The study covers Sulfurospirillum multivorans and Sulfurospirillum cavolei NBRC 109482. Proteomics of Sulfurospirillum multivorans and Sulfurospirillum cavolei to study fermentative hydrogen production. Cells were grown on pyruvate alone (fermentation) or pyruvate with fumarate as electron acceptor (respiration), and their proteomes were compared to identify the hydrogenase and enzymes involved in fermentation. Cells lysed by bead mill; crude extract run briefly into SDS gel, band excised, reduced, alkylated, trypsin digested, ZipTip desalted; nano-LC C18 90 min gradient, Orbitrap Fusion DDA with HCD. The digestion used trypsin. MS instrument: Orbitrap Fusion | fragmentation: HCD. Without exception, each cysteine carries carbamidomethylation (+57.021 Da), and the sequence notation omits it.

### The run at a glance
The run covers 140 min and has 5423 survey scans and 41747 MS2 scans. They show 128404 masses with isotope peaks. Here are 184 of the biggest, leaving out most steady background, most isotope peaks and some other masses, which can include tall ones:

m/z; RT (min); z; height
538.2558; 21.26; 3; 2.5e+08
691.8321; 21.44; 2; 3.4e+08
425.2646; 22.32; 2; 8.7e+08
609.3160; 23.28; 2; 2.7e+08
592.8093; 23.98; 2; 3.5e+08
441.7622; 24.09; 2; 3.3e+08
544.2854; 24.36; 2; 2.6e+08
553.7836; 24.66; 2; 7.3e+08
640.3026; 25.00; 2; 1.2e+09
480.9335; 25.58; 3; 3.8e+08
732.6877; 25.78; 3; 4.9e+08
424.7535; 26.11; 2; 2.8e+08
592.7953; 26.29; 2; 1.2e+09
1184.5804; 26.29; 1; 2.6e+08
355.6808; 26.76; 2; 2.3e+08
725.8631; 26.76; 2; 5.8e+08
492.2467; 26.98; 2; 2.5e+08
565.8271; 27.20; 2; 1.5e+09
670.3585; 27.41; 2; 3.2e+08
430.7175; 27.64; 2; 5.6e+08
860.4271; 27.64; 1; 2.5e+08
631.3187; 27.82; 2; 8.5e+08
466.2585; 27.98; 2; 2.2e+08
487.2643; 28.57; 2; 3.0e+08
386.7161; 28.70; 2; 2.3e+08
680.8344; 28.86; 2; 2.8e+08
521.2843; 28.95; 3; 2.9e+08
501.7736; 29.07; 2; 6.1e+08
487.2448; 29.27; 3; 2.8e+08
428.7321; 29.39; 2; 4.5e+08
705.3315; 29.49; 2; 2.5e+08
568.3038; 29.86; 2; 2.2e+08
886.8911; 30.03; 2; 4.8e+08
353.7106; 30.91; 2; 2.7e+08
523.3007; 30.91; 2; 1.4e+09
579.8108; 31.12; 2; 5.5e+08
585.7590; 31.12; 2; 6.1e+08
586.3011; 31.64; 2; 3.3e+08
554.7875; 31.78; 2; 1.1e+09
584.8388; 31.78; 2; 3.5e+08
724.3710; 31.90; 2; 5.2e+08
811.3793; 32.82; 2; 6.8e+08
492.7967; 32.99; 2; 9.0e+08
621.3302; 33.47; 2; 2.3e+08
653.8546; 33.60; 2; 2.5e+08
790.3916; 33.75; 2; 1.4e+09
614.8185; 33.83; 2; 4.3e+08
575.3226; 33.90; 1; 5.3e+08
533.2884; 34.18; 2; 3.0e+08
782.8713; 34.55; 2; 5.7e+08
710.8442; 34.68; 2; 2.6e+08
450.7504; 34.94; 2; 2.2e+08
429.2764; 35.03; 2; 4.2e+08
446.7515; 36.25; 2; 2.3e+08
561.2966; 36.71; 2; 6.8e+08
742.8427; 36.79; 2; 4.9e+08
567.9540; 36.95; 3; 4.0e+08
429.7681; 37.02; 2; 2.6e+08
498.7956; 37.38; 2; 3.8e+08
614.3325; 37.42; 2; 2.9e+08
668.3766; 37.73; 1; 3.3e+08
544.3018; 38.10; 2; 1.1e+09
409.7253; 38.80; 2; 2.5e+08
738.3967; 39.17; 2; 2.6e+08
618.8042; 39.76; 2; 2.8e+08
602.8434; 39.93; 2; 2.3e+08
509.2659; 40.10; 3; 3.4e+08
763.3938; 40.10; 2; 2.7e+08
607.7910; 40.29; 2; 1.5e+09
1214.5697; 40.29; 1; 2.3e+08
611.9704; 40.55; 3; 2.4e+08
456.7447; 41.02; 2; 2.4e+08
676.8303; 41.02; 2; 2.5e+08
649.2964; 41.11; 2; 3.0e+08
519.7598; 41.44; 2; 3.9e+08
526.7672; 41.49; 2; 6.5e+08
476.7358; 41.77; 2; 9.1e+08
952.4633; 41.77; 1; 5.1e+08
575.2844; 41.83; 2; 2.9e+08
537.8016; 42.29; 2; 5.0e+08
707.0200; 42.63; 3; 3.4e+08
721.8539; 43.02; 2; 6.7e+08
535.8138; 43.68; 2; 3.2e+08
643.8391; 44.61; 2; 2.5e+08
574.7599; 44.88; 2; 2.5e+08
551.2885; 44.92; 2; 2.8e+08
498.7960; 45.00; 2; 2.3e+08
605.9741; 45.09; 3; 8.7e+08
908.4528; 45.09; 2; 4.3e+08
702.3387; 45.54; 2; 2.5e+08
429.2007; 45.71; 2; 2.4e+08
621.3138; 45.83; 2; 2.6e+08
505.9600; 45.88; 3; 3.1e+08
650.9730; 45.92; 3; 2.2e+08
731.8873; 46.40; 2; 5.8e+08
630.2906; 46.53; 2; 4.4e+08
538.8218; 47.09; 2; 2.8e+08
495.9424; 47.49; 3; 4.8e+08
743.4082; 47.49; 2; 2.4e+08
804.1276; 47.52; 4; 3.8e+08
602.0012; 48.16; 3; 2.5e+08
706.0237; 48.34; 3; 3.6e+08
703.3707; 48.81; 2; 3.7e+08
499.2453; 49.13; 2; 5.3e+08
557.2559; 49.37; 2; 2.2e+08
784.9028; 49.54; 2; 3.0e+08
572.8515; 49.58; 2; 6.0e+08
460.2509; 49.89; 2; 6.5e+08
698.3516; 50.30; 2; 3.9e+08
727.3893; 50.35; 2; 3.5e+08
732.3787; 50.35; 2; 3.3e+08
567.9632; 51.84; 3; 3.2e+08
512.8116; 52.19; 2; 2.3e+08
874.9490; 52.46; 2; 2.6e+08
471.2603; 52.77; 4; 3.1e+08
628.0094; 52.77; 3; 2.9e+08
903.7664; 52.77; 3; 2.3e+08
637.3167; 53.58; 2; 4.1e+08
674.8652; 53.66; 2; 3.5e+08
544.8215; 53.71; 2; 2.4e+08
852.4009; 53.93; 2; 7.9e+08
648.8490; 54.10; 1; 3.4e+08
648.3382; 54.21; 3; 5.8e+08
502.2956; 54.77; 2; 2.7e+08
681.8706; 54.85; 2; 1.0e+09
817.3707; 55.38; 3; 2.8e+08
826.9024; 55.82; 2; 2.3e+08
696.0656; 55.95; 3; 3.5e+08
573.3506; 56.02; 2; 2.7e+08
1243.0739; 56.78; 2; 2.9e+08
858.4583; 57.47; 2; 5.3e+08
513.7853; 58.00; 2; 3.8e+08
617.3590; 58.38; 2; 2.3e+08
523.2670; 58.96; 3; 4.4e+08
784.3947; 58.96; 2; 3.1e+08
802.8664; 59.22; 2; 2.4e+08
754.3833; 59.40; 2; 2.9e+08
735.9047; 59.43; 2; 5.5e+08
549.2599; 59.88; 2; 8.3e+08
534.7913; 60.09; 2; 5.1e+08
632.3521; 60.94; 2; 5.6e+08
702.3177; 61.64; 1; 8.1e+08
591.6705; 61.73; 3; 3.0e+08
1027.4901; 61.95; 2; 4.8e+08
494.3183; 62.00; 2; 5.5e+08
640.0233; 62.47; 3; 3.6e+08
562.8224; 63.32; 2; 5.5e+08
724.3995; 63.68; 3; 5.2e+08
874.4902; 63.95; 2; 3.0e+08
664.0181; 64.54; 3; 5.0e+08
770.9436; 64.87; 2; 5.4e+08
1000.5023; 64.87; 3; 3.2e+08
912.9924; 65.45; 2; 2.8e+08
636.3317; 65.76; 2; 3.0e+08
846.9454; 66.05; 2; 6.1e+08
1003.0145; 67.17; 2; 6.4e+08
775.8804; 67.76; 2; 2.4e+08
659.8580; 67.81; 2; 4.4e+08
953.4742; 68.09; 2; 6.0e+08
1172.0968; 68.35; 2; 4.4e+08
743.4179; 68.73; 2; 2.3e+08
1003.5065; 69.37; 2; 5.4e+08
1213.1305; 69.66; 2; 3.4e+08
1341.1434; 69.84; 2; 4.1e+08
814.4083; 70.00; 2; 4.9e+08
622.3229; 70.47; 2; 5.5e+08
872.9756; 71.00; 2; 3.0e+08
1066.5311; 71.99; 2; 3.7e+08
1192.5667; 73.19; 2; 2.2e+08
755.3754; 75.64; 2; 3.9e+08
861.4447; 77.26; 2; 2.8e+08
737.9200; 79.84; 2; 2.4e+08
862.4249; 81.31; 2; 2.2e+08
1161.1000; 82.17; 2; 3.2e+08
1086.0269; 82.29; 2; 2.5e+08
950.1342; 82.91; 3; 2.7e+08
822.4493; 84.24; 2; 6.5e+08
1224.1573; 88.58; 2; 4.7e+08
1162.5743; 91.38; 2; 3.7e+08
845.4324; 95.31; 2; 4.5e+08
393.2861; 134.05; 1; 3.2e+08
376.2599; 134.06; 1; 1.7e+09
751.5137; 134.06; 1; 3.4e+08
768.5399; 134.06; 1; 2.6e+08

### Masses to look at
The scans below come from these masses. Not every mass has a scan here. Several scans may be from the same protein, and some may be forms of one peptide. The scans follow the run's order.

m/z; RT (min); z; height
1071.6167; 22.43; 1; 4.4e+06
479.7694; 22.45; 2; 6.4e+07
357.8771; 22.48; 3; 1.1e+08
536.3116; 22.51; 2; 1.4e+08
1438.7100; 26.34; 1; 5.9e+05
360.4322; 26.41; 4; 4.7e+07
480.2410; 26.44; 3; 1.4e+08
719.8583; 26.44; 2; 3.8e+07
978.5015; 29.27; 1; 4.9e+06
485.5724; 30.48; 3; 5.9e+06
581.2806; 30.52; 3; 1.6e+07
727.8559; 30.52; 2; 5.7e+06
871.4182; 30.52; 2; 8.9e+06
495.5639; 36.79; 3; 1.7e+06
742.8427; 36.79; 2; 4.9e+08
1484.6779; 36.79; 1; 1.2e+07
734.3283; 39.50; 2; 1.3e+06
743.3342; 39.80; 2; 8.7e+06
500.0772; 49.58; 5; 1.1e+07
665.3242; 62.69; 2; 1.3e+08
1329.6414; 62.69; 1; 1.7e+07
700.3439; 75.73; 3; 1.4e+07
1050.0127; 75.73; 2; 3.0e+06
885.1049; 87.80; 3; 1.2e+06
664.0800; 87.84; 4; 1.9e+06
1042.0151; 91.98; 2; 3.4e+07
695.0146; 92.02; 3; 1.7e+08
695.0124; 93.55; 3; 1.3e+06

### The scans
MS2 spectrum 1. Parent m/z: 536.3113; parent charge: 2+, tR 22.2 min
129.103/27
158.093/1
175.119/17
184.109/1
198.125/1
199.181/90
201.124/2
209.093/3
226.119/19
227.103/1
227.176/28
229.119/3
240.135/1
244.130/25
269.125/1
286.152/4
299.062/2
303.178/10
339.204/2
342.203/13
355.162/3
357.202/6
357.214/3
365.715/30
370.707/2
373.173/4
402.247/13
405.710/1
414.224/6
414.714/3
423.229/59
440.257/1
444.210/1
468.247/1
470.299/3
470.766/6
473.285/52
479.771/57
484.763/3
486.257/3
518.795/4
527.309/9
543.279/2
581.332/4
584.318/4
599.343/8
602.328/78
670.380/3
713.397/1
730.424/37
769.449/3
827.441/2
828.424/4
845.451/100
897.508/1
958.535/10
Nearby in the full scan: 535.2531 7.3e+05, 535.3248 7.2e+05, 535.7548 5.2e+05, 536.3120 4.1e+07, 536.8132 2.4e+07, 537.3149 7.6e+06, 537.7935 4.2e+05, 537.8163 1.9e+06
Top hit: LLDKEAVQR (99%)
Fragment assignments: 158.093 (y1-NH3), 175.119 (y1), 199.181 (a2), 201.124 (int(LD-CO)), 227.176 (b2), 229.119 (int(LD)), 244.130 (int(DK)), 286.152 (y2-NH3), 303.178 (y2), 342.203 (b3), 355.162 (int(DKE-H2O)), 357.202 (y6-NH3^2), 357.214 (int(LDK)), 365.715 (y6^2), 373.173 (int(DKE)), 402.247 (y3), 414.224 (y7-H2O^2), 414.714 (y7-NH3^2), 423.229 (y7^2), 444.210 (int(DKEA)), 470.299 (b4), 470.766 (y8-H2O^2), 473.285 (y4), 479.771 (y8^2), 486.257 (int(LDKE)), 527.309 (p-H2O^2), 581.332 (b5-H2O), 584.318 (y5-H2O), 599.343 (b5), 602.328 (y5), 670.380 (b6), 713.397 (y6-NH3), 730.424 (y6), 769.449 (b7), 827.441 (y7-H2O), 828.424 (y7-NH3), 845.451 (y7), 897.508 (b8), 958.535 (y8)

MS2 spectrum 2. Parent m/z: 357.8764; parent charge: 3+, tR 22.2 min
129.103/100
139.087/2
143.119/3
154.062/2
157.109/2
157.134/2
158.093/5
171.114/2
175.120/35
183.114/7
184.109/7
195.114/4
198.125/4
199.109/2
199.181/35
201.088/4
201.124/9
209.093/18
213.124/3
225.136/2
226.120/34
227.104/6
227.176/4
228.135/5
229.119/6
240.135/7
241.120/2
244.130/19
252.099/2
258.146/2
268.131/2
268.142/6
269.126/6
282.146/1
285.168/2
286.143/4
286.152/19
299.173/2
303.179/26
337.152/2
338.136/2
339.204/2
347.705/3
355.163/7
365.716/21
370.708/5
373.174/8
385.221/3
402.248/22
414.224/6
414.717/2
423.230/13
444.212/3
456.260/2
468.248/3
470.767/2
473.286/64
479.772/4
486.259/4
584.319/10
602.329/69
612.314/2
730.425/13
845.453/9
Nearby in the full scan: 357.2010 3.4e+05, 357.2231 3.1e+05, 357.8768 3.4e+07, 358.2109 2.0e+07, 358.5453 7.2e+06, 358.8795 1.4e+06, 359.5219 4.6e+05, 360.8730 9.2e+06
The same neutral mass as scan 1, at another charge and at about the same time. Shared peaks include that scan's y3, y4, y5, y6, y6^2, y7, y7^2 and y8^2.
Top hit: LLDKEAVQR (99%)
Fragment assignments: 143.119 (int(AV-CO)), 157.109 (y1-H2O), 158.093 (y1-NH3), 171.114 (int(AV)), 175.120 (y1), 199.181 (a2), 201.088 (int(EA)), 201.124 (int(LD-CO)), 227.176 (b2), 228.135 (int(VQ)), 229.119 (int(LD)), 240.135 (int(KE-H2O)), 244.130 (int(DK)), 258.146 (int(KE)), 285.168 (y2-H2O), 286.152 (y2-NH3), 299.173 (int(AVQ)), 303.179 (y2), 355.163 (int(DKE-H2O)), 365.716 (y6^2), 373.174 (int(DKE)), 402.248 (y3), 414.224 (y7-H2O^2), 414.717 (y7-NH3^2), 423.230 (y7^2), 444.212 (int(DKEA)), 456.260 (y4-NH3), 470.767 (y8-H2O^2), 473.286 (y4), 479.772 (y8^2), 486.259 (int(LDKE)), 584.319 (y5-H2O), 602.329 (y5), 730.425 (y6), 845.453 (y7)

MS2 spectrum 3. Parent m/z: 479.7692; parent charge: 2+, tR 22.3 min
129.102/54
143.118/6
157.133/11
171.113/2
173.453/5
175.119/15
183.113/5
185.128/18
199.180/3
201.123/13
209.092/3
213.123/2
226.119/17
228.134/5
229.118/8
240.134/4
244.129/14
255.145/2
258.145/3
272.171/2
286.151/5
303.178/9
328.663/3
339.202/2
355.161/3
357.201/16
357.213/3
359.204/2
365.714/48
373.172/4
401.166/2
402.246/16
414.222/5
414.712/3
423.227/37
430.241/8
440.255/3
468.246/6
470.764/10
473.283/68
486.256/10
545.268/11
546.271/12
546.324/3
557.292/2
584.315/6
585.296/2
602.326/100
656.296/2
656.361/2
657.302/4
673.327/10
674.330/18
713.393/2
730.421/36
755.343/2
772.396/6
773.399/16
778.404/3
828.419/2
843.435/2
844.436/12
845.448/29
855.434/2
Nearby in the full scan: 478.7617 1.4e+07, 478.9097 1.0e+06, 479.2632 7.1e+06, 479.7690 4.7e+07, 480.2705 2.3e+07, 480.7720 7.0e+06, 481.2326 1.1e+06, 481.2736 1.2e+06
Compared with scan 2, this peptide measures about 113.08 Da lighter. The two peak together, so the shorter may have broken off the longer in the ion source. The peaks in common include that scan's y2, y3, y4, y5, y6, y6^2, y7 and y7^2.
Top hit: LDKEAVQR (99%)
Fragment assignments: 143.118 (int(AV-CO)), 171.113 (int(AV)), 175.119 (y1), 201.123 (a2), 228.134 (int(VQ)), 229.118 (b2), 240.134 (int(KE-H2O)), 244.129 (int(DK)), 258.145 (int(KE)), 286.151 (y2-NH3), 303.178 (y2), 339.202 (b3-H2O), 355.161 (int(DKE-H2O)), 357.201 (y6-NH3^2), 357.213 (b3), 365.714 (y6^2), 373.172 (int(DKE)), 402.246 (y3), 414.222 (y7-H2O^2), 414.712 (y7-NH3^2), 423.227 (y7^2), 468.246 (b4-H2O), 470.764 (p-H2O^2), 473.283 (y4), 486.256 (b4), 557.292 (b5), 584.315 (y5-H2O), 585.296 (y5-NH3), 602.326 (y5), 656.361 (b6), 713.393 (y6-NH3), 730.421 (y6), 828.419 (y7-NH3), 845.448 (y7)

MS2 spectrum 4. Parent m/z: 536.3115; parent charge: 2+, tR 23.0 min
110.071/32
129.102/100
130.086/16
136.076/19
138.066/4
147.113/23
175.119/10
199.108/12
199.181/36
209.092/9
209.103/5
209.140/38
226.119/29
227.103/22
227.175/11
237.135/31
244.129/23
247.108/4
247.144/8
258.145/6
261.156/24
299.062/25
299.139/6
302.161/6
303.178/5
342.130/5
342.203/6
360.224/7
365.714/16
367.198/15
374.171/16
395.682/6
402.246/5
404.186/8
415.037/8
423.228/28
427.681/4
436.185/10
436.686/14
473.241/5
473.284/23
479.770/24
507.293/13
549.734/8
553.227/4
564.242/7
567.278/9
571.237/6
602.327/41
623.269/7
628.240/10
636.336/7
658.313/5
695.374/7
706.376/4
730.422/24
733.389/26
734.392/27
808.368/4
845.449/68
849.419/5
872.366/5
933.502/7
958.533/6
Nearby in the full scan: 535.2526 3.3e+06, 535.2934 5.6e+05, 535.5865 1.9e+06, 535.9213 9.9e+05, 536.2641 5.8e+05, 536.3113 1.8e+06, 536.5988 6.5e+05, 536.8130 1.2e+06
Same precursor as scan 1. The peaks in common include that scan's y4, y5, y6, y6^2, y7, y7^2, y8 and y8^2.
Top hit: LLDKEAVQR (99%)
Fragment assignments: 175.119 (y1), 199.181 (a2), 227.175 (b2), 303.178 (y2), 342.203 (b3), 365.714 (y6^2), 402.246 (y3), 423.228 (y7^2), 473.284 (y4), 479.770 (y8^2), 602.327 (y5), 730.422 (y6), 845.449 (y7), 958.533 (y8)
Apparently also in the isolation window: HVM(ox)EDKDPEFVNK, 3+, precursor 535.25. Ions: 147.113 (y1), 237.135 (b2), 261.156 (y2), 360.224 (y3), 507.293 (y4), 628.240 (b5), 636.336 (y5), 733.389 (y6)

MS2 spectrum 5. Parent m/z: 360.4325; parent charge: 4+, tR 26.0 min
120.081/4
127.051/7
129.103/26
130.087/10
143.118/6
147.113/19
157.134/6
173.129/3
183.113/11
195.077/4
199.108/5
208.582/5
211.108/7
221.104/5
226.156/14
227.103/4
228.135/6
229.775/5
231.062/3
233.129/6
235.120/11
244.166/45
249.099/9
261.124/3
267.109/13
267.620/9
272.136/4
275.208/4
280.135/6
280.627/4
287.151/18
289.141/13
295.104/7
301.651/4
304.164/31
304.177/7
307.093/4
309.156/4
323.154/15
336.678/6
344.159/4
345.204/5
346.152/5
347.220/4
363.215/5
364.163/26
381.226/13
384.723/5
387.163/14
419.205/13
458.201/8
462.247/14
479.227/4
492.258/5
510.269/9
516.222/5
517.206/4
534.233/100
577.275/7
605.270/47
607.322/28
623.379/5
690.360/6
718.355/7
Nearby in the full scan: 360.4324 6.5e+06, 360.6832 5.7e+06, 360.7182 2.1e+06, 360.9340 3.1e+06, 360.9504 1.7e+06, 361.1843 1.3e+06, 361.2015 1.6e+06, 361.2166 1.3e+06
Top hit: FRDDALNPEHPK (99%)
Fragment assignments: 120.081 (Imm-F), 129.103 (y1-H2O), 130.087 (y1-NH3), 147.113 (y1), 199.108 (int(PE-CO)), 226.156 (y2-H2O), 227.103 (int(PE)), 228.135 (int(LN)), 231.062 (int(DD)), 235.120 (int(HP)), 244.166 (y2), 249.099 (int(EH-H2O)), 267.109 (int(EH)), 267.620 (b4^2), 272.136 (int(RD)), 287.151 (b2-NH3), 304.164 (y5^2), 304.177 (b2), 346.152 (int(PEH-H2O)), 363.215 (y3-H2O), 364.163 (int(PEH)), 381.226 (y3), 387.163 (int(RDD)), 419.205 (b3), 458.201 (int(RDDA)), 492.258 (y4-H2O), 510.269 (y4), 516.222 (b4-H2O), 517.206 (b4-NH3), 534.233 (b4), 577.275 (a5), 605.270 (b5), 607.322 (y5), 690.360 (a6), 718.355 (b6)

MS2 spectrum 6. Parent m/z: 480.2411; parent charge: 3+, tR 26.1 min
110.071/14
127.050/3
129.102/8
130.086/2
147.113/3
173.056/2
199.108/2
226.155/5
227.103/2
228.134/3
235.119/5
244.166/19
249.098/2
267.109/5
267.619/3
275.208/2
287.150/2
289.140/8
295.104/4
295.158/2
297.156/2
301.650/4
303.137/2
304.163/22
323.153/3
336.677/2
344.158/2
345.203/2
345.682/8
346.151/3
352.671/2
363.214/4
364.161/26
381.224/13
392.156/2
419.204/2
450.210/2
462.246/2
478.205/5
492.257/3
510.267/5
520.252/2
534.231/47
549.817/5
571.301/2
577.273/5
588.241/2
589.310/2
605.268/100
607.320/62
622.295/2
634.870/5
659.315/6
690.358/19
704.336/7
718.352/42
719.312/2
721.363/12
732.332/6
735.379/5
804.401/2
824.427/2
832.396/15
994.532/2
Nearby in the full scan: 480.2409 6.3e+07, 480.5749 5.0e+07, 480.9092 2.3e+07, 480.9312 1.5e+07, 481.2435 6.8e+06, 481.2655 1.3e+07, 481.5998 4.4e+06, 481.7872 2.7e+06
Same neutral mass as scan 5, in a different charge state and at about the same time. Shared peaks include that scan's b5, b6, y1, y2, y3, y4, y5 and y5^2.
Top hit: FRDDALNPEHPK (99%)
Fragment assignments: 110.071 (Imm-H), 129.102 (y1-H2O), 130.086 (y1-NH3), 147.113 (y1), 199.108 (int(PE-CO)), 226.155 (y2-H2O), 227.103 (int(PE)), 228.134 (int(LN)), 235.119 (int(HP)), 244.166 (y2), 249.098 (int(EH-H2O)), 267.109 (int(EH)), 267.619 (b4^2), 287.150 (b2-NH3), 295.158 (y5-H2O^2), 303.137 (b5^2), 304.163 (y5^2), 346.151 (int(PEH-H2O)), 352.671 (y6-NH3^2), 363.214 (y3-H2O), 364.161 (int(PEH)), 381.224 (y3), 419.204 (b3), 478.205 (int(NPEH)), 492.257 (y4-H2O), 510.267 (y4), 534.231 (b4), 577.273 (a5), 588.241 (b5-NH3), 589.310 (y5-H2O), 605.268 (b5), 607.320 (y5), 690.358 (a6), 704.336 (y6-NH3), 718.352 (b6), 721.363 (y6), 804.401 (a7), 832.396 (b7)

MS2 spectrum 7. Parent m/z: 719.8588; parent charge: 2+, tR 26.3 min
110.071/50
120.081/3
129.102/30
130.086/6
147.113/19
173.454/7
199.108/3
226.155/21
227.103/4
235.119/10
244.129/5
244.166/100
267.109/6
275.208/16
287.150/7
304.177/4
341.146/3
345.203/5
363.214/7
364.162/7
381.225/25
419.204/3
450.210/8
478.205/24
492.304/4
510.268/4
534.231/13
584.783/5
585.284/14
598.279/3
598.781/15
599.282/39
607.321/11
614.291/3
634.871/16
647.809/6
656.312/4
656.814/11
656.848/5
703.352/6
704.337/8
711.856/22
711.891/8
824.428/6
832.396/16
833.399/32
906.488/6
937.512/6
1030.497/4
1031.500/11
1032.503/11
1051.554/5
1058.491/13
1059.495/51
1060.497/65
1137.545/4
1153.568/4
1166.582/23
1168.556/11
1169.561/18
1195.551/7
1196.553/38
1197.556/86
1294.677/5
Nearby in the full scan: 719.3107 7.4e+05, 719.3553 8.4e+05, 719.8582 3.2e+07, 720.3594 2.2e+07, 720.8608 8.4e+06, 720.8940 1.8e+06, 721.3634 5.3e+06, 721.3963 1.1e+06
The same neutral mass as scan 6, at another charge and at about the same time. The peaks in common include scan 6's b3, b4, b7, y1, y2, y3, y4 and y5.
Top hit: FRDDALNPEHPK (99%)
Fragment assignments: 110.071 (Imm-H), 120.081 (Imm-F), 129.102 (y1-H2O), 130.086 (y1-NH3), 147.113 (y1), 226.155 (y2-H2O), 244.166 (y2), 287.150 (b2-NH3), 304.177 (b2), 341.146 (int(NPE)), 363.214 (y3-H2O), 364.162 (int(PEH)), 381.225 (y3), 419.204 (b3), 478.205 (int(NPEH)), 510.268 (y4), 534.231 (b4), 598.279 (b10^2), 607.321 (y5), 703.352 (y6-H2O), 704.337 (y6-NH3), 832.396 (b7), 1030.497 (a9), 1058.491 (b9), 1195.551 (b10)

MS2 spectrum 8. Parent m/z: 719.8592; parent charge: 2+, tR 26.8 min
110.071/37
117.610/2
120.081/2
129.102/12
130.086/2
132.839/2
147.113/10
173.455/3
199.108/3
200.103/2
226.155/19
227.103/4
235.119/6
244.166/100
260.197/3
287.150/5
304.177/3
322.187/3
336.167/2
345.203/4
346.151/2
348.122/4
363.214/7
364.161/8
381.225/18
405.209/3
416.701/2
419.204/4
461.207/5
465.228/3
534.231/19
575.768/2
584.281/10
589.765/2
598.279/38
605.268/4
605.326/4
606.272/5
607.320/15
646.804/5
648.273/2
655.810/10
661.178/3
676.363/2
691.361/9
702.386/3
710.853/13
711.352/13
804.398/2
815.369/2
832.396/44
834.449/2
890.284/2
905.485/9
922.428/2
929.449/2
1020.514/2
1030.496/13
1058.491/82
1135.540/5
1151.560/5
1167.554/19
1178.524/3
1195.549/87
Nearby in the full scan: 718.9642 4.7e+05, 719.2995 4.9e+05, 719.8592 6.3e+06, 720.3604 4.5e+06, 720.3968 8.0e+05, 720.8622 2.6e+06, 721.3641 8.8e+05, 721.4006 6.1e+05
Same precursor as scan 7 and at about the same time. The peaks in common include that scan's b7, b9, b10, b10^2, y1, y2, y3 and y5.
Top hit: FRDDALNPEHPK (99%)
Fragment assignments: 110.071 (Imm-H), 120.081 (Imm-F), 129.102 (y1-H2O), 130.086 (y1-NH3), 147.113 (y1), 199.108 (int(PE-CO)), 226.155 (y2-H2O), 227.103 (int(PE)), 235.119 (int(HP)), 244.166 (y2), 287.150 (b2-NH3), 304.177 (b2), 346.151 (int(PEH-H2O)), 363.214 (y3-H2O), 364.161 (int(PEH)), 381.225 (y3), 416.701 (b7^2), 419.204 (b3), 465.228 (b8^2), 534.231 (b4), 589.765 (b10-NH3^2), 598.279 (b10^2), 605.268 (b5), 607.320 (y5), 646.804 (b11^2), 710.853 (p-H2O^2), 711.352 (p-NH3^2), 804.398 (a7), 815.369 (b7-NH3), 832.396 (b7), 834.449 (y7), 905.485 (y8), 929.449 (b8), 1020.514 (y9), 1030.496 (a9), 1058.491 (b9), 1135.540 (y10), 1167.554 (a10), 1178.524 (b10-NH3), 1195.549 (b10)

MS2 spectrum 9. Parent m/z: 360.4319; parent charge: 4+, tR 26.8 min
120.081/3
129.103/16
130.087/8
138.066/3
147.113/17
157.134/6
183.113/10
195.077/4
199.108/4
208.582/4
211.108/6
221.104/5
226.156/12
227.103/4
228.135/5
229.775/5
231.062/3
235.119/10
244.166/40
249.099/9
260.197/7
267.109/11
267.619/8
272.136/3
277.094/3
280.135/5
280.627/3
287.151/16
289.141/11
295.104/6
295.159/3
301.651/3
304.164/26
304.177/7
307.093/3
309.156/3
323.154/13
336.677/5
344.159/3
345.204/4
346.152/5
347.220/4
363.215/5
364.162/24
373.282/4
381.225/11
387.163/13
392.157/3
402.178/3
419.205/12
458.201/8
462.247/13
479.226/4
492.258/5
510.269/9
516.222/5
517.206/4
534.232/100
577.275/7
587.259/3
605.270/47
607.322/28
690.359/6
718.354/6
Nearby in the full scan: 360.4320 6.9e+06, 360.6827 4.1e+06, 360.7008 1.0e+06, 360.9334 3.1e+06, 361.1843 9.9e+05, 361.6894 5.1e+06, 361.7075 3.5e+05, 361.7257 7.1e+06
Same precursor as scan 5. The peaks in common include scan 5's b5, b6, y1, y2, y3, y4, y5 and y5^2.
Top hit: FRDDALNPEHPK (99%)
Fragment assignments: 120.081 (Imm-F), 129.103 (y1-H2O), 130.087 (y1-NH3), 147.113 (y1), 199.108 (int(PE-CO)), 226.156 (y2-H2O), 227.103 (int(PE)), 228.135 (int(LN)), 231.062 (int(DD)), 235.119 (int(HP)), 244.166 (y2), 249.099 (int(EH-H2O)), 267.109 (int(EH)), 267.619 (b4^2), 272.136 (int(RD)), 287.151 (b2-NH3), 295.159 (y5-H2O^2), 304.164 (y5^2), 304.177 (b2), 346.152 (int(PEH-H2O)), 363.215 (y3-H2O), 364.162 (int(PEH)), 381.225 (y3), 387.163 (int(RDD)), 402.178 (b3-NH3), 419.205 (b3), 458.201 (int(RDDA)), 492.258 (y4-H2O), 510.269 (y4), 516.222 (b4-H2O), 517.206 (b4-NH3), 534.232 (b4), 577.275 (a5), 587.259 (b5-H2O), 605.270 (b5), 607.322 (y5), 690.359 (a6), 718.354 (b6)

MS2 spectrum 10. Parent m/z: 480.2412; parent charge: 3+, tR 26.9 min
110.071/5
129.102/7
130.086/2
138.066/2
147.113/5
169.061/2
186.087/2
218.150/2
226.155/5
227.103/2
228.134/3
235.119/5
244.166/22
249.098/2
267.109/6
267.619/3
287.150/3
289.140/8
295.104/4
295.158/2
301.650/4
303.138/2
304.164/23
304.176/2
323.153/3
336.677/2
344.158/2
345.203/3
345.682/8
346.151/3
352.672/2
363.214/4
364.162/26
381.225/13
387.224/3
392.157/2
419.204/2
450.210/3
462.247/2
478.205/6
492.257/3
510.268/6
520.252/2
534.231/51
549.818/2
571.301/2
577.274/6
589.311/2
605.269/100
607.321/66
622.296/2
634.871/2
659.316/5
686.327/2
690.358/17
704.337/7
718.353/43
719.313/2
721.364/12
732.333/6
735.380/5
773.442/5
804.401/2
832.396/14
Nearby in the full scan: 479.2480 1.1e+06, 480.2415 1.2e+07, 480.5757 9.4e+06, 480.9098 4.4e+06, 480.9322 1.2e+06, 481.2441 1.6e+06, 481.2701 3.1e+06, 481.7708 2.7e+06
The same precursor as scan 6. Shared peaks include scan 6's b7, y1, y2, y3, y4, y5, y5^2 and y6.
Top hit: FRDDALNPEHPK (99%)
Fragment assignments: 110.071 (Imm-H), 129.102 (y1-H2O), 130.086 (y1-NH3), 147.113 (y1), 226.155 (y2-H2O), 227.103 (int(PE)), 228.134 (int(LN)), 235.119 (int(HP)), 244.166 (y2), 249.098 (int(EH-H2O)), 267.109 (int(EH)), 267.619 (b4^2), 287.150 (b2-NH3), 295.158 (y5-H2O^2), 303.138 (b5^2), 304.164 (y5^2), 304.176 (b2), 346.151 (int(PEH-H2O)), 352.672 (y6-NH3^2), 363.214 (y3-H2O), 364.162 (int(PEH)), 381.225 (y3), 419.204 (b3), 478.205 (int(NPEH)), 492.257 (y4-H2O), 510.268 (y4), 534.231 (b4), 577.274 (a5), 589.311 (y5-H2O), 605.269 (b5), 607.321 (y5), 690.358 (a6), 704.337 (y6-NH3), 718.353 (b6), 721.364 (y6), 804.401 (a7), 832.396 (b7)

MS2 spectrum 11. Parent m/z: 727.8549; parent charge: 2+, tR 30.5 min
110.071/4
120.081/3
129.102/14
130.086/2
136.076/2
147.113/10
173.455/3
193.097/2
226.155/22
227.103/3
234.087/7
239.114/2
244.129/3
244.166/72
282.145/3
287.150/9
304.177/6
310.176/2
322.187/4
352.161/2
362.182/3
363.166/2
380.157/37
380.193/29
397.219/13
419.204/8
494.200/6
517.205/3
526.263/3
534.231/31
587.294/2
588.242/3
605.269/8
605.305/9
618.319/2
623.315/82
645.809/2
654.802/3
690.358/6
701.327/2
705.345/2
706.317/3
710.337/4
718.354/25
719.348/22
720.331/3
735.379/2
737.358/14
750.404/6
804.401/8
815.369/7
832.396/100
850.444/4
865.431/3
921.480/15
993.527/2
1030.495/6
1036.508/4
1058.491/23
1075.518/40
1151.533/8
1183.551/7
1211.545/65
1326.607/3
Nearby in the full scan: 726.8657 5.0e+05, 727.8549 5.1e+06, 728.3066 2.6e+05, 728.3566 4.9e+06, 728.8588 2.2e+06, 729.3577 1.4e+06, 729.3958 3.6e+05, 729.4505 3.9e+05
Against scan 8, the neutral mass is about 15.99 Da heavier. The peaks in common include scan 8's b2, b3, b4, b5, b7, b9, y1 and y2. Shifted by that mass, divided by the ion's charge: that scan's b10 to 1211.545, b11^2 to 654.802, y3 to 397.219, y5 to 623.315, y7 to 850.444.
Top hit: FRDDALNPEH(ox)PK (90%)
Fragment assignments: 110.071 (Imm-H), 120.081 (Imm-F), 129.102 (y1-H2O), 130.086 (y1-NH3), 147.113 (y1), 226.155 (y2-H2O), 227.103 (int(PE)), 244.166 (y2), 287.150 (b2-NH3), 304.177 (b2), 380.157 (int(PEH(ox))), 380.193 (y3-NH3), 397.219 (y3), 419.204 (b3), 494.200 (int(NPEH(ox))), 517.205 (b4-NH3), 526.263 (y4), 534.231 (b4), 588.242 (b5-NH3), 605.269 (b5), 605.305 (y5-H2O), 623.315 (y5), 654.802 (b11^2), 690.358 (a6), 701.327 (b6-NH3), 718.354 (b6), 719.348 (p-NH3^2), 720.331 (y6-NH3), 737.358 (y6), 804.401 (a7), 815.369 (b7-NH3), 832.396 (b7), 850.444 (y7), 921.480 (y8), 1030.495 (a9), 1036.508 (y9), 1058.491 (b9), 1151.533 (y10), 1183.551 (a10), 1211.545 (b10)

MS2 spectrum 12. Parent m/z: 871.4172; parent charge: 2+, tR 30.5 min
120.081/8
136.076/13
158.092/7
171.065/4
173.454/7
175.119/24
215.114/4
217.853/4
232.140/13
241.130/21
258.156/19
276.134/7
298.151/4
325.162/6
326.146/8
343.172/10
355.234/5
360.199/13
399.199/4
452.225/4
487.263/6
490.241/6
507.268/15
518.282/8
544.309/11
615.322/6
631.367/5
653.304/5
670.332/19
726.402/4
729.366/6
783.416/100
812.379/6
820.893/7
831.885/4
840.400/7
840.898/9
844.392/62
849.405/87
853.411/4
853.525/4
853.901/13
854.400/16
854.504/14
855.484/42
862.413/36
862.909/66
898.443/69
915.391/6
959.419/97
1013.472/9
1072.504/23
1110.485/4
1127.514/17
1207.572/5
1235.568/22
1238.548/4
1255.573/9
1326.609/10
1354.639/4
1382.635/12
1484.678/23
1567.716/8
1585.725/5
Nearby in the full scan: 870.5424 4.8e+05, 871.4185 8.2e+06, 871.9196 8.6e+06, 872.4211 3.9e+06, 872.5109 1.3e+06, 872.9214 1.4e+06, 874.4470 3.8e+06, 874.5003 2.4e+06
Top hit: TRGTAQNDDIYFQGR (99%)
Fragment assignments: 120.081 (Imm-F), 136.076 (Imm-Y), 158.092 (y1-NH3), 175.119 (y1), 215.114 (y2-NH3), 232.140 (y2), 241.130 (b2-NH3), 258.156 (b2), 276.134 (int(FQ)), 298.151 (b3-NH3), 343.172 (y3-NH3), 360.199 (y3), 399.199 (b4-NH3), 487.263 (b5), 490.241 (y4-NH3), 507.268 (y4), 615.322 (b6), 653.304 (y5-NH3), 670.332 (y5), 729.366 (b7), 783.416 (y6), 812.379 (y14-NH3^2), 820.893 (y14^2), 844.392 (b8), 862.413 (p-H2O^2), 862.909 (p-NH3^2), 898.443 (y7), 959.419 (b9), 1013.472 (y8), 1072.504 (b10), 1110.485 (y9-NH3), 1127.514 (y9), 1207.572 (a11), 1235.568 (b11), 1238.548 (y10-NH3), 1255.573 (y10), 1326.609 (y11), 1354.639 (a12), 1382.635 (b12), 1484.678 (y13), 1567.716 (b14)

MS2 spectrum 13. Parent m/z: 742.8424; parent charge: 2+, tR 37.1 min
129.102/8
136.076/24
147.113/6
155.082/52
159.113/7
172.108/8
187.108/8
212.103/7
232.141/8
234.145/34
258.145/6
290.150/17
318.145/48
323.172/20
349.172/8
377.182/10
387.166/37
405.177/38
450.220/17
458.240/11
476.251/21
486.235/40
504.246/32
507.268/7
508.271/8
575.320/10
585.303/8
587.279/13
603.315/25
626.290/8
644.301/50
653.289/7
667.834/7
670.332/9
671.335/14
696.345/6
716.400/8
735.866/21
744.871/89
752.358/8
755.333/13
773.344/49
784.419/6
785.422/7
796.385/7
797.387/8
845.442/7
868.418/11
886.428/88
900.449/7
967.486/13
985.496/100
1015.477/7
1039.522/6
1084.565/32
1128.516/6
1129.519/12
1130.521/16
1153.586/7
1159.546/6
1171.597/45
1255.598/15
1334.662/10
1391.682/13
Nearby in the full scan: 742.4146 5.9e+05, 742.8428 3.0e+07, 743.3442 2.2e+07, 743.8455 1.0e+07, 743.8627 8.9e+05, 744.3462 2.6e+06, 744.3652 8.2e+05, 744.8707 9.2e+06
Compared with scan 12, the neutral mass is about 257.15 Da lighter. Shared peaks include that scan's y2, y4 and y5.
Top hit: GTAQNDDIYFQGR (90%)
Fragment assignments: 136.076 (Imm-Y), 212.103 (b3-H2O), 232.141 (y2), 507.268 (y4), 670.332 (y5)

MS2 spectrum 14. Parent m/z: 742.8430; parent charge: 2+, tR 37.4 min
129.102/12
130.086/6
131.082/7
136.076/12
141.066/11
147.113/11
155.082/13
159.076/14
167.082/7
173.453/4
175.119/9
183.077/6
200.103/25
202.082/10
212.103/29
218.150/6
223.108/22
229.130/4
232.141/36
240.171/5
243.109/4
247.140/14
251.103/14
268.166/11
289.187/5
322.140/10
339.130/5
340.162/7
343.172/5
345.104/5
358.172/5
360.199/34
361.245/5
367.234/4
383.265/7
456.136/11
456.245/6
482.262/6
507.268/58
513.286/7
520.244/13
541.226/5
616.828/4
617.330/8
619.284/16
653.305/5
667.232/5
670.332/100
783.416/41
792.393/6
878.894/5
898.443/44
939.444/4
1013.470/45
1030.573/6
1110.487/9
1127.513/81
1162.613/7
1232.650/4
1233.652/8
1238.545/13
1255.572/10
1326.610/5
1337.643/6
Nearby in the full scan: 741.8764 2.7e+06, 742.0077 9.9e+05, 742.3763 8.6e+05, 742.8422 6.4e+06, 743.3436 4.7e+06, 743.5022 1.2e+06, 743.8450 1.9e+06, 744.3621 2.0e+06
Same precursor as scan 13 and at about the same time. The peaks in common include scan 13's y2, y4 and y5.
Top hit: GTAQNDDIYFQGR (99%)
Fragment assignments: 131.082 (a2), 136.076 (Imm-Y), 141.066 (b2-H2O), 159.076 (b2), 175.119 (y1), 200.103 (int(AQ)), 212.103 (b3-H2O), 232.141 (y2), 243.109 (int(QN)), 340.162 (b4-H2O), 343.172 (y3-NH3), 345.104 (int(NDD)), 358.172 (b4), 360.199 (y3), 507.268 (y4), 619.284 (y10-H2O^2), 653.305 (y5-NH3), 670.332 (y5), 783.416 (y6), 898.443 (y7), 1013.470 (y8), 1110.487 (y9-NH3), 1127.513 (y9), 1238.545 (y10-NH3), 1255.572 (y10), 1326.610 (y11)

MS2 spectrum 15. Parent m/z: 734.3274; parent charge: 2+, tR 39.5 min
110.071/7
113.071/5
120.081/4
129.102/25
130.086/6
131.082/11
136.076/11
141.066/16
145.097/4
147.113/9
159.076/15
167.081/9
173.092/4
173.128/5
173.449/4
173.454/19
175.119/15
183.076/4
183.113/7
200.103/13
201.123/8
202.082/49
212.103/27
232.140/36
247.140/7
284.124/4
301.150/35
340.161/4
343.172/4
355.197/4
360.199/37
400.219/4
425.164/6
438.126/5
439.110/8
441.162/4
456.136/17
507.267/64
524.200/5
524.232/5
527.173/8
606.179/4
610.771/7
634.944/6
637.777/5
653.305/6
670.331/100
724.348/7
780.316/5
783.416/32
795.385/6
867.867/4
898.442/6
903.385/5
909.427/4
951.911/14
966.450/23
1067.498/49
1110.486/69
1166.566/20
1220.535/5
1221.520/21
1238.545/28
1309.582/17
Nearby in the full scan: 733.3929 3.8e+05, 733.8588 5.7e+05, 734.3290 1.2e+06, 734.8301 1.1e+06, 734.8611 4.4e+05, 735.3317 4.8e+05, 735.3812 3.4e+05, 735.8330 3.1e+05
Compared with scan 13, this peptide measures about 17.03 Da lighter. The peaks in common include scan 13's y2, y4 and y5.
Top hit: GTAQN(-nh3)DDIYFQGR (75%)
Fragment assignments: 120.081 (Imm-F), 131.082 (a2), 136.076 (Imm-Y), 141.066 (b2-H2O), 145.097 (int(TA-CO)), 159.076 (b2), 173.092 (int(TA)), 175.119 (y1), 200.103 (int(AQ)), 212.103 (b3-H2O), 232.140 (y2), 301.150 (int(TAQ)), 340.161 (b4-H2O), 343.172 (y3-NH3), 360.199 (y3), 441.162 (int(N(-nh3)DDI)), 456.136 (int(QN(-nh3)DD)), 507.267 (y4), 610.771 (y10-H2O^2), 653.305 (y5-NH3), 670.331 (y5), 780.316 (b8-H2O), 783.416 (y6), 898.442 (y7), 1110.486 (y9), 1220.535 (y10-H2O), 1221.520 (y10-NH3), 1238.545 (y10), 1309.582 (y11)

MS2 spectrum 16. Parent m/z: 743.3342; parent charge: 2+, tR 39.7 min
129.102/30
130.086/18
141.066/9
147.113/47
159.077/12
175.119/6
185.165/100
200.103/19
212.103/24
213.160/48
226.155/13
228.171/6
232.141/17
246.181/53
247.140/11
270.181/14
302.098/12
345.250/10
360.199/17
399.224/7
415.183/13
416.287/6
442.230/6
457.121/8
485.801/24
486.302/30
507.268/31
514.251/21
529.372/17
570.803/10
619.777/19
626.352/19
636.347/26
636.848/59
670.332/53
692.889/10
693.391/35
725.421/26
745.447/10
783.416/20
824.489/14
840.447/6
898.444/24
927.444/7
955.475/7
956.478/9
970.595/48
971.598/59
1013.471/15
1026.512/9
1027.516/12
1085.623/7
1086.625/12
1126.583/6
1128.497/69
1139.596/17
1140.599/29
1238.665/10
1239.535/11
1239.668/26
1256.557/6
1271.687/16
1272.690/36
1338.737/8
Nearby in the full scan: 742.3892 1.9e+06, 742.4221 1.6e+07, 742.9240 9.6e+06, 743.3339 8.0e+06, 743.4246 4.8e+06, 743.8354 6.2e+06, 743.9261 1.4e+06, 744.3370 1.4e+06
Relative to scan 14, the neutral mass is about 0.98 Da heavier. Recurring here: scan 14's y1, y2, y3, y4, y5, y6, y7 and y8. Moved by the same mass: scan 14's y9 to 1128.497, y10 to 1256.557.
Top hit: GTAQN(deam)DDIYFQGR (99%)
Fragment assignments: 141.066 (b2-H2O), 159.077 (b2), 175.119 (y1), 212.103 (b3-H2O), 232.141 (y2), 360.199 (y3), 507.268 (y4), 619.777 (y10-H2O^2), 670.332 (y5), 783.416 (y6), 898.444 (y7), 1013.471 (y8), 1128.497 (y9), 1239.535 (y10-NH3), 1256.557 (y10)

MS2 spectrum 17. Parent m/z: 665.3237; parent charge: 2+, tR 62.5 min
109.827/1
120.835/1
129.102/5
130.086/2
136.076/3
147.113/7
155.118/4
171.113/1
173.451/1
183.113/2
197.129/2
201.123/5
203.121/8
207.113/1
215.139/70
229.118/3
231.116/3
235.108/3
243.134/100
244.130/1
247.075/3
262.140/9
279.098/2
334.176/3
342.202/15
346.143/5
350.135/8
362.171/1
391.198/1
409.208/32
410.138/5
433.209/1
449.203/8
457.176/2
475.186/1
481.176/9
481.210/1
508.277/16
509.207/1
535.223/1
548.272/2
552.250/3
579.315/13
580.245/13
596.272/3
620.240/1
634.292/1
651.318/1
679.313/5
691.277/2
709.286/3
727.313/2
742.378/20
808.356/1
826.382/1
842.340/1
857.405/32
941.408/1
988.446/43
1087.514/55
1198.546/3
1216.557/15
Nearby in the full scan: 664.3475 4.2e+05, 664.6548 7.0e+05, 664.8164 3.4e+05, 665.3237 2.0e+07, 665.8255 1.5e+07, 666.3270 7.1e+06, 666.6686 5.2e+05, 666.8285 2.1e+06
Top hit: IEVMDYAVFDK (99%)
Fragment assignments: 129.102 (y1-H2O), 130.086 (y1-NH3), 136.076 (Imm-Y), 147.113 (y1), 171.113 (int(AV)), 201.123 (int(EV-CO)), 203.121 (int(VM-CO)), 207.113 (int(YA-CO)), 215.139 (a2), 229.118 (int(EV)), 231.116 (int(VM)), 235.108 (int(YA)), 243.134 (b2), 244.130 (y2-H2O), 247.075 (int(MD)), 262.140 (y2), 279.098 (int(DY)), 334.176 (int(YAV)), 342.202 (b3), 346.143 (int(VMD)), 350.135 (int(DYA)), 362.171 (int(VFD)), 391.198 (y3-H2O), 409.208 (y3), 410.138 (int(MDY)), 433.209 (int(AVFD)), 449.203 (int(DYAV)), 475.186 (int(EVMD)), 481.176 (int(MDYA)), 508.277 (y4), 509.207 (int(VMDY)), 579.315 (y5), 742.378 (y6), 857.405 (y7), 988.446 (y8), 1087.514 (y9), 1198.546 (y10-H2O), 1216.557 (y10)

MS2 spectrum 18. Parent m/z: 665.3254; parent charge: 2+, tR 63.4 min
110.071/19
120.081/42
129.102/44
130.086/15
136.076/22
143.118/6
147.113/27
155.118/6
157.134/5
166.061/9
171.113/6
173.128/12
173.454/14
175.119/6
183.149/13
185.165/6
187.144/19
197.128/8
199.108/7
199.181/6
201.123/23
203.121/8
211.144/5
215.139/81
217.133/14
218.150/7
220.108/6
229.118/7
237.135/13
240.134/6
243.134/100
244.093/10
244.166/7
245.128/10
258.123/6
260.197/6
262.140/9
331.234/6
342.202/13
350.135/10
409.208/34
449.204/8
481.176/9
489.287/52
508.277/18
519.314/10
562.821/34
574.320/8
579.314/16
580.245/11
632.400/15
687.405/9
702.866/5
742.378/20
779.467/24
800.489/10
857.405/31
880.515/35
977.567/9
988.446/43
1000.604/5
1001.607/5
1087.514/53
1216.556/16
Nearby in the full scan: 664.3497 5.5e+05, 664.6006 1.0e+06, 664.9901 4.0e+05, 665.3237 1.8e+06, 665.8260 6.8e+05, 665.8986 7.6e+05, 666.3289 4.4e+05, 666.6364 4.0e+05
The same precursor as scan 17. Recurring here: scan 17's y3, y4, y5, y6, y7, y8, y9 and y10.
Top hit: IEVMDYAVFDK (99%)
Fragment assignments: 120.081 (Imm-F), 129.102 (y1-H2O), 130.086 (y1-NH3), 136.076 (Imm-Y), 143.118 (int(AV-CO)), 147.113 (y1), 171.113 (int(AV)), 201.123 (int(EV-CO)), 215.139 (a2), 229.118 (int(EV)), 243.134 (b2), 262.140 (y2), 342.202 (b3), 350.135 (int(DYA)), 409.208 (y3), 449.204 (int(DYAV)), 481.176 (int(MDYA)), 508.277 (y4), 579.314 (y5), 742.378 (y6), 857.405 (y7), 988.446 (y8), 1087.514 (y9), 1216.556 (y10)
Apparently also in the isolation window: VHSM(ox)HSPISEEKFQTVIINEALK, 4+, precursor 664.10. Ions: 237.135 (b2), 260.197 (y2), 331.234 (y3), 574.320 (y5), 687.405 (y6), 800.489 (y7), 1000.604 (y9)

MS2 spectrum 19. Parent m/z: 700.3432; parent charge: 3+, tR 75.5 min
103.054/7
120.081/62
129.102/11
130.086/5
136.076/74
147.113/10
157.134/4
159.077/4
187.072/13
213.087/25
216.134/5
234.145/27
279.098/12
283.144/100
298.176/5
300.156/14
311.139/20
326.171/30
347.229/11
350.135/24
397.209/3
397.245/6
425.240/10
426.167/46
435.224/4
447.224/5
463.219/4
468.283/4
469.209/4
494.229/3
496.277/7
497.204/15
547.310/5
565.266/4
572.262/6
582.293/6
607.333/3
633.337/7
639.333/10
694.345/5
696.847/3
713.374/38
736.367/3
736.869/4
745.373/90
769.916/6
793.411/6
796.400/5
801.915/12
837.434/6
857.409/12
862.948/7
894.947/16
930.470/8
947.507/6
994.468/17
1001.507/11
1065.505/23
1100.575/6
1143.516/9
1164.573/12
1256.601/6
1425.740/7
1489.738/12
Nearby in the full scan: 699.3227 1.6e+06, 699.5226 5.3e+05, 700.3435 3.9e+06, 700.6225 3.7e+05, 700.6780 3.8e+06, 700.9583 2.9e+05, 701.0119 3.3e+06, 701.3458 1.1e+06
Top hit: FYDALPDIVAHYM(ox)AEISK (99%)
Fragment assignments: 120.081 (Imm-F), 129.102 (y1-H2O), 130.086 (y1-NH3), 136.076 (Imm-Y), 147.113 (y1), 159.077 (int(DA-CO)), 187.072 (int(DA)), 213.087 (int(PD)), 216.134 (y2-H2O), 234.145 (y2), 279.098 (int(YD)), 283.144 (a2), 300.156 (int(DAL)), 311.139 (b2), 326.171 (int(LPD)), 347.229 (y3), 350.135 (int(YDA)), 397.209 (int(DALP)), 425.240 (int(PDIV)), 426.167 (b3), 463.219 (int(YDAL)), 469.209 (a4), 496.277 (int(PDIVA)), 497.204 (b4), 547.310 (y5), 607.333 (y11-CH4SO^2), 633.337 (int(PDIVAH)), 639.333 (y11^2), 694.345 (y6), 696.847 (y12^2), 713.374 (y13-CH4SO^2), 736.367 (y13-H2O^2), 736.869 (y13-H2O^2 iso1), 745.373 (y13^2), 769.916 (y14-CH4SO^2), 793.411 (y7-CH4SO), 801.915 (y14^2), 837.434 (y15^2), 857.409 (y7), 862.948 (y16-CH4SO^2), 894.947 (y16^2), 930.470 (y8-CH4SO), 994.468 (y8), 1001.507 (y9-CH4SO), 1065.505 (y9), 1100.575 (y10-CH4SO), 1164.573 (y10), 1425.740 (y13-CH4SO), 1489.738 (y13)

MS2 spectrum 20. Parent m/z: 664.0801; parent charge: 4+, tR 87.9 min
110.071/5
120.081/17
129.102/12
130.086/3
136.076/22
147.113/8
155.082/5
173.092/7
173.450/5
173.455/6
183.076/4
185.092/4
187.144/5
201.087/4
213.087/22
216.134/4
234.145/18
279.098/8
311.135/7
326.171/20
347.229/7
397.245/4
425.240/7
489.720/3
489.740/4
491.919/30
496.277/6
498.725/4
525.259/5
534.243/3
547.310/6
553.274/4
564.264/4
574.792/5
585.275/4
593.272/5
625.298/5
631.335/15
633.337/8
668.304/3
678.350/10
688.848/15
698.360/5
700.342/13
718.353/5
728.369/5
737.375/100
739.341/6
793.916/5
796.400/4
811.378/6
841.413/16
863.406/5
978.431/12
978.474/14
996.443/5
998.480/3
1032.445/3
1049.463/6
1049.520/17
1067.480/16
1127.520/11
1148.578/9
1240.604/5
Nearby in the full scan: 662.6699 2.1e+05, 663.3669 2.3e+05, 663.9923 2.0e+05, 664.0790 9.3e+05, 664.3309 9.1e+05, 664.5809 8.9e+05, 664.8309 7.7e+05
Compared with scan 19, this peptide measures about 554.28 Da heavier. Recurring here: scan 19's y1, y2, y3 and y5.
Top hit: EAQNKFYDALPDIVAHYMAEISK (99%)
Fragment assignments: 110.071 (Imm-H), 120.081 (Imm-F), 129.102 (y1-H2O), 130.086 (y1-NH3), 136.076 (Imm-Y), 147.113 (y1), 173.092 (a2), 183.076 (b2-H2O), 185.092 (int(PD-CO)), 201.087 (b2), 213.087 (int(PD)), 216.134 (y2-H2O), 234.145 (y2), 279.098 (int(YD)), 311.135 (b3-H2O), 326.171 (int(LPD)), 347.229 (y3), 425.240 (int(PDIV)), 489.720 (b8-H2O^2), 489.740 (y8^2), 491.919 (y13^3), 496.277 (int(PDIVA)), 498.725 (b8^2), 525.259 (y9^2), 534.243 (b9^2), 547.310 (y5), 553.274 (b5-H2O), 574.792 (y10^2), 631.335 (y11^2), 633.337 (int(PDIVAH)), 678.350 (y6), 688.848 (y12^2), 700.342 (b6-H2O), 718.353 (b6), 728.369 (y13-H2O^2), 737.375 (y13^2), 793.916 (y14^2), 841.413 (y7), 863.406 (b7-H2O), 978.431 (b8-H2O), 978.474 (y8), 996.443 (b8), 1049.463 (b9-H2O), 1067.480 (b9), 1148.578 (y10)

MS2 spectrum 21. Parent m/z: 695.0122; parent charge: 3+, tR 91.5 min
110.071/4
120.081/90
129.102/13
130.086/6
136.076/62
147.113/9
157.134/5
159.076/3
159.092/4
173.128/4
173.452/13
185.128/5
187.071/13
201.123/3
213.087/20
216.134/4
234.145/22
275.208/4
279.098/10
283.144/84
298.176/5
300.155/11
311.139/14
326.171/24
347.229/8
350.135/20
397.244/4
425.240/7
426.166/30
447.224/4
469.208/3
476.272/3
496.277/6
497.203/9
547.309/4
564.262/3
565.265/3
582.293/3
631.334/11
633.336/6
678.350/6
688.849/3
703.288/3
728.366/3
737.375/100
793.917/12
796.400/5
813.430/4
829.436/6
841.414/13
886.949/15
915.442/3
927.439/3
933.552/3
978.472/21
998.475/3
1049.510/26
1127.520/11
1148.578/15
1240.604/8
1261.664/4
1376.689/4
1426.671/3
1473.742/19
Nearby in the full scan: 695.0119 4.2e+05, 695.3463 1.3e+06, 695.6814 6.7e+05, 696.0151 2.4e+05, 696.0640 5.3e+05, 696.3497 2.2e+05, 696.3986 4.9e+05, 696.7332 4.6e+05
Against scan 19, this peptide measures about 15.99 Da lighter. Recurring here: scan 19's b2, b3, b4, y1, y2, y3 and y5. Shifted by that mass: that scan's y6 to 678.350, y7 to 841.414, y8 to 978.472, y9 to 1049.510, y10 to 1148.578.
Top hit: FYDALPDIVAHYMAEISK (99%)
Fragment assignments: 110.071 (Imm-H), 120.081 (Imm-F), 129.102 (y1-H2O), 130.086 (y1-NH3), 136.076 (Imm-Y), 147.113 (y1), 157.134 (int(AL-CO)), 159.076 (int(DA-CO)), 173.128 (int(IS-CO)), 185.128 (int(AL)), 187.071 (int(DA)), 201.123 (int(IS)), 213.087 (int(PD)), 216.134 (y2-H2O), 234.145 (y2), 279.098 (int(YD)), 283.144 (a2), 300.155 (int(DAL)), 311.139 (b2), 326.171 (int(LPD)), 347.229 (y3), 350.135 (int(YDA)), 425.240 (int(PDIV)), 426.166 (b3), 469.208 (a4), 476.272 (y4), 496.277 (int(PDIVA)), 497.203 (b4), 547.309 (y5), 631.334 (y11^2), 633.336 (int(PDIVAH)), 678.350 (y6), 688.849 (y12^2), 728.366 (y13-H2O^2), 737.375 (y13^2), 793.917 (y14^2), 829.436 (y15^2), 841.414 (y7), 886.949 (y16^2), 978.472 (y8), 1049.510 (y9), 1148.578 (y10), 1261.664 (y11), 1376.689 (y12), 1473.742 (y13)

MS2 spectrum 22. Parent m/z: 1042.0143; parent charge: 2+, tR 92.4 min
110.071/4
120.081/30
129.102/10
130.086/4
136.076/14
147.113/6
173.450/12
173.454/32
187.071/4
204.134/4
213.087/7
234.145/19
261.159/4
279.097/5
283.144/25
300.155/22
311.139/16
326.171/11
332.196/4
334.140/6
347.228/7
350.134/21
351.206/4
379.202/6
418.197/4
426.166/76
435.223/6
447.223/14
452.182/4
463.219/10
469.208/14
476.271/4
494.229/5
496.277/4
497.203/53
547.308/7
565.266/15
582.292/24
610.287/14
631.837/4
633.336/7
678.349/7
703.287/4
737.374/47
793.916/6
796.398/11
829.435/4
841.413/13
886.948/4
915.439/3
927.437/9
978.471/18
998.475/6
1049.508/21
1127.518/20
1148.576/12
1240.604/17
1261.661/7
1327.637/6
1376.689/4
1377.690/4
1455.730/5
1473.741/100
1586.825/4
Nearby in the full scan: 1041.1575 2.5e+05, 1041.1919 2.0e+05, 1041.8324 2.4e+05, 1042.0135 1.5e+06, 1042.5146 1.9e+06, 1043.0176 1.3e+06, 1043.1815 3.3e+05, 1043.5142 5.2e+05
Same neutral mass as scan 21, at another charge. Recurring here: that scan's y10, y11, y12, y13, y13^2, y14^2, y15^2 and y16^2.
Top hit: FYDALPDIVAHYMAEISK (99%)
Fragment assignments: 110.071 (Imm-H), 120.081 (Imm-F), 129.102 (y1-H2O), 130.086 (y1-NH3), 136.076 (Imm-Y), 147.113 (y1), 187.071 (int(DA)), 213.087 (int(PD)), 234.145 (y2), 279.097 (int(YD)), 283.144 (a2), 300.155 (int(DAL)), 311.139 (b2), 326.171 (int(LPD)), 347.228 (y3), 350.134 (int(YDA)), 426.166 (b3), 463.219 (int(YDAL)), 469.208 (a4), 476.271 (y4), 496.277 (int(PDIVA)), 497.203 (b4), 547.308 (y5), 582.292 (a5), 610.287 (b5), 633.336 (int(PDIVAH)), 678.349 (y6), 737.374 (y13^2), 793.916 (y14^2), 829.435 (y15^2), 841.413 (y7), 886.948 (y16^2), 978.471 (y8), 1049.508 (y9), 1148.576 (y10), 1261.661 (y11), 1376.689 (y12), 1377.690 (y12 iso1), 1455.730 (y13-H2O), 1473.741 (y13), 1586.825 (y14)

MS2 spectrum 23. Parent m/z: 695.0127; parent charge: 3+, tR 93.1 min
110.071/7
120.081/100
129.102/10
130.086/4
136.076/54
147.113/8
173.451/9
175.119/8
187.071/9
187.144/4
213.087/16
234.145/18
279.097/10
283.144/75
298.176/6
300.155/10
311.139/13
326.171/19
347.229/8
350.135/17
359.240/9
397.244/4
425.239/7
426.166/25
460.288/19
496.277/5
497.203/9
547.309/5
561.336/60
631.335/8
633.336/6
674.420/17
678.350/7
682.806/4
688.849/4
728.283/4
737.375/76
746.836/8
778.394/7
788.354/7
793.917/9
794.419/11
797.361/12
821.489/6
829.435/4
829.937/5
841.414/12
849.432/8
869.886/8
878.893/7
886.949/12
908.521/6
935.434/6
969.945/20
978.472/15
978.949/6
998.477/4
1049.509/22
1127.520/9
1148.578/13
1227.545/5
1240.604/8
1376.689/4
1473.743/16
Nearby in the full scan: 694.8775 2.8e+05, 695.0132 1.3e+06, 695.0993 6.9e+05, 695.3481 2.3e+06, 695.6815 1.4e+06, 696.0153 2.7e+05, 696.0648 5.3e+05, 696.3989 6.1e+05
The same precursor as scan 21, but 2 min later. Shared peaks include scan 21's y11^2, y12, y12^2, y13, y13^2, y14^2, y15^2 and y16^2.
Top hit: FYDALPDIVAHYMAEISK (99%)
Fragment assignments: 110.071 (Imm-H), 120.081 (Imm-F), 129.102 (y1-H2O), 130.086 (y1-NH3), 136.076 (Imm-Y), 147.113 (y1), 187.071 (int(DA)), 213.087 (int(PD)), 234.145 (y2), 279.097 (int(YD)), 283.144 (a2), 300.155 (int(DAL)), 311.139 (b2), 326.171 (int(LPD)), 347.229 (y3), 350.135 (int(YDA)), 425.239 (int(PDIV)), 426.166 (b3), 496.277 (int(PDIVA)), 497.203 (b4), 547.309 (y5), 631.335 (y11^2), 633.336 (int(PDIVAH)), 678.350 (y6), 688.849 (y12^2), 737.375 (y13^2), 793.917 (y14^2), 794.419 (y14^2 iso1), 829.435 (y15^2), 829.937 (y15^2 iso1), 841.414 (y7), 886.949 (y16^2), 978.472 (y8), 1049.509 (y9), 1148.578 (y10), 1376.689 (y12), 1473.743 (y13)

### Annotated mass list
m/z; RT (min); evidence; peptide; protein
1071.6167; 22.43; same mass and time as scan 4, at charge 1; LLDKEAVQR; por
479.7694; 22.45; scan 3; LDKEAVQR; por
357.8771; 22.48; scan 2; LLDKEAVQR; por
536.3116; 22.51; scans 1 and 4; LLDKEAVQR; por
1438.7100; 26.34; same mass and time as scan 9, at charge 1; FRDDALNPEHPK; por
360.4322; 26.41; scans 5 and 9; FRDDALNPEHPK; por
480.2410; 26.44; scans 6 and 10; FRDDALNPEHPK; por
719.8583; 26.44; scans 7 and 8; FRDDALNPEHPK; por
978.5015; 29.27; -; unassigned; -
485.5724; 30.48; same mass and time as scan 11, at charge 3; FRDDALNPEH(ox)PK; por
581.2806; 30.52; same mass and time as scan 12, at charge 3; TRGTAQNDDIYFQGR; por
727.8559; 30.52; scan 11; FRDDALNPEH(ox)PK; por
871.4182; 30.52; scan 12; TRGTAQNDDIYFQGR; por
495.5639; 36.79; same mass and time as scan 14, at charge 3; GTAQNDDIYFQGR; por
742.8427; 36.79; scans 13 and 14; GTAQNDDIYFQGR; por
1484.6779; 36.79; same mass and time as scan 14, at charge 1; GTAQNDDIYFQGR; por
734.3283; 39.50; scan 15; GTAQN(-nh3)DDIYFQGR (uncertain); por, if the peptide is right
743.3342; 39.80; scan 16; GTAQN(deam)DDIYFQGR; por
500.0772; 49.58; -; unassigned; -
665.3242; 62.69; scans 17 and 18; IEVMDYAVFDK; por
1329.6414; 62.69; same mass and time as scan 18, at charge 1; IEVMDYAVFDK; por
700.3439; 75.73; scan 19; FYDALPDIVAHYM(ox)AEISK; por
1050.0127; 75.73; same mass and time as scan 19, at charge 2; FYDALPDIVAHYM(ox)AEISK; por
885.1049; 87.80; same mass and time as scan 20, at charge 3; EAQNKFYDALPDIVAHYMAEISK; por
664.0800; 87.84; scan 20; EAQNKFYDALPDIVAHYMAEISK; por
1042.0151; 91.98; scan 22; FYDALPDIVAHYMAEISK; por
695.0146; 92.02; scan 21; FYDALPDIVAHYMAEISK; por
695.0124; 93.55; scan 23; FYDALPDIVAHYMAEISK; por

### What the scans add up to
- Scans 1, 2, 3, 4, 5, 6, 7, 8, 9, 10, 11, 12, 13, 14, 16, 17, 18, 19, 20, 21, 22 and 23: 8 peptides of Pyruvate-ferredoxin/flavodoxin oxidoreductase (por, A0AA86AQI5). These scans cover residues 183-252 of its 1187 residues. Scan 15 may belong here too.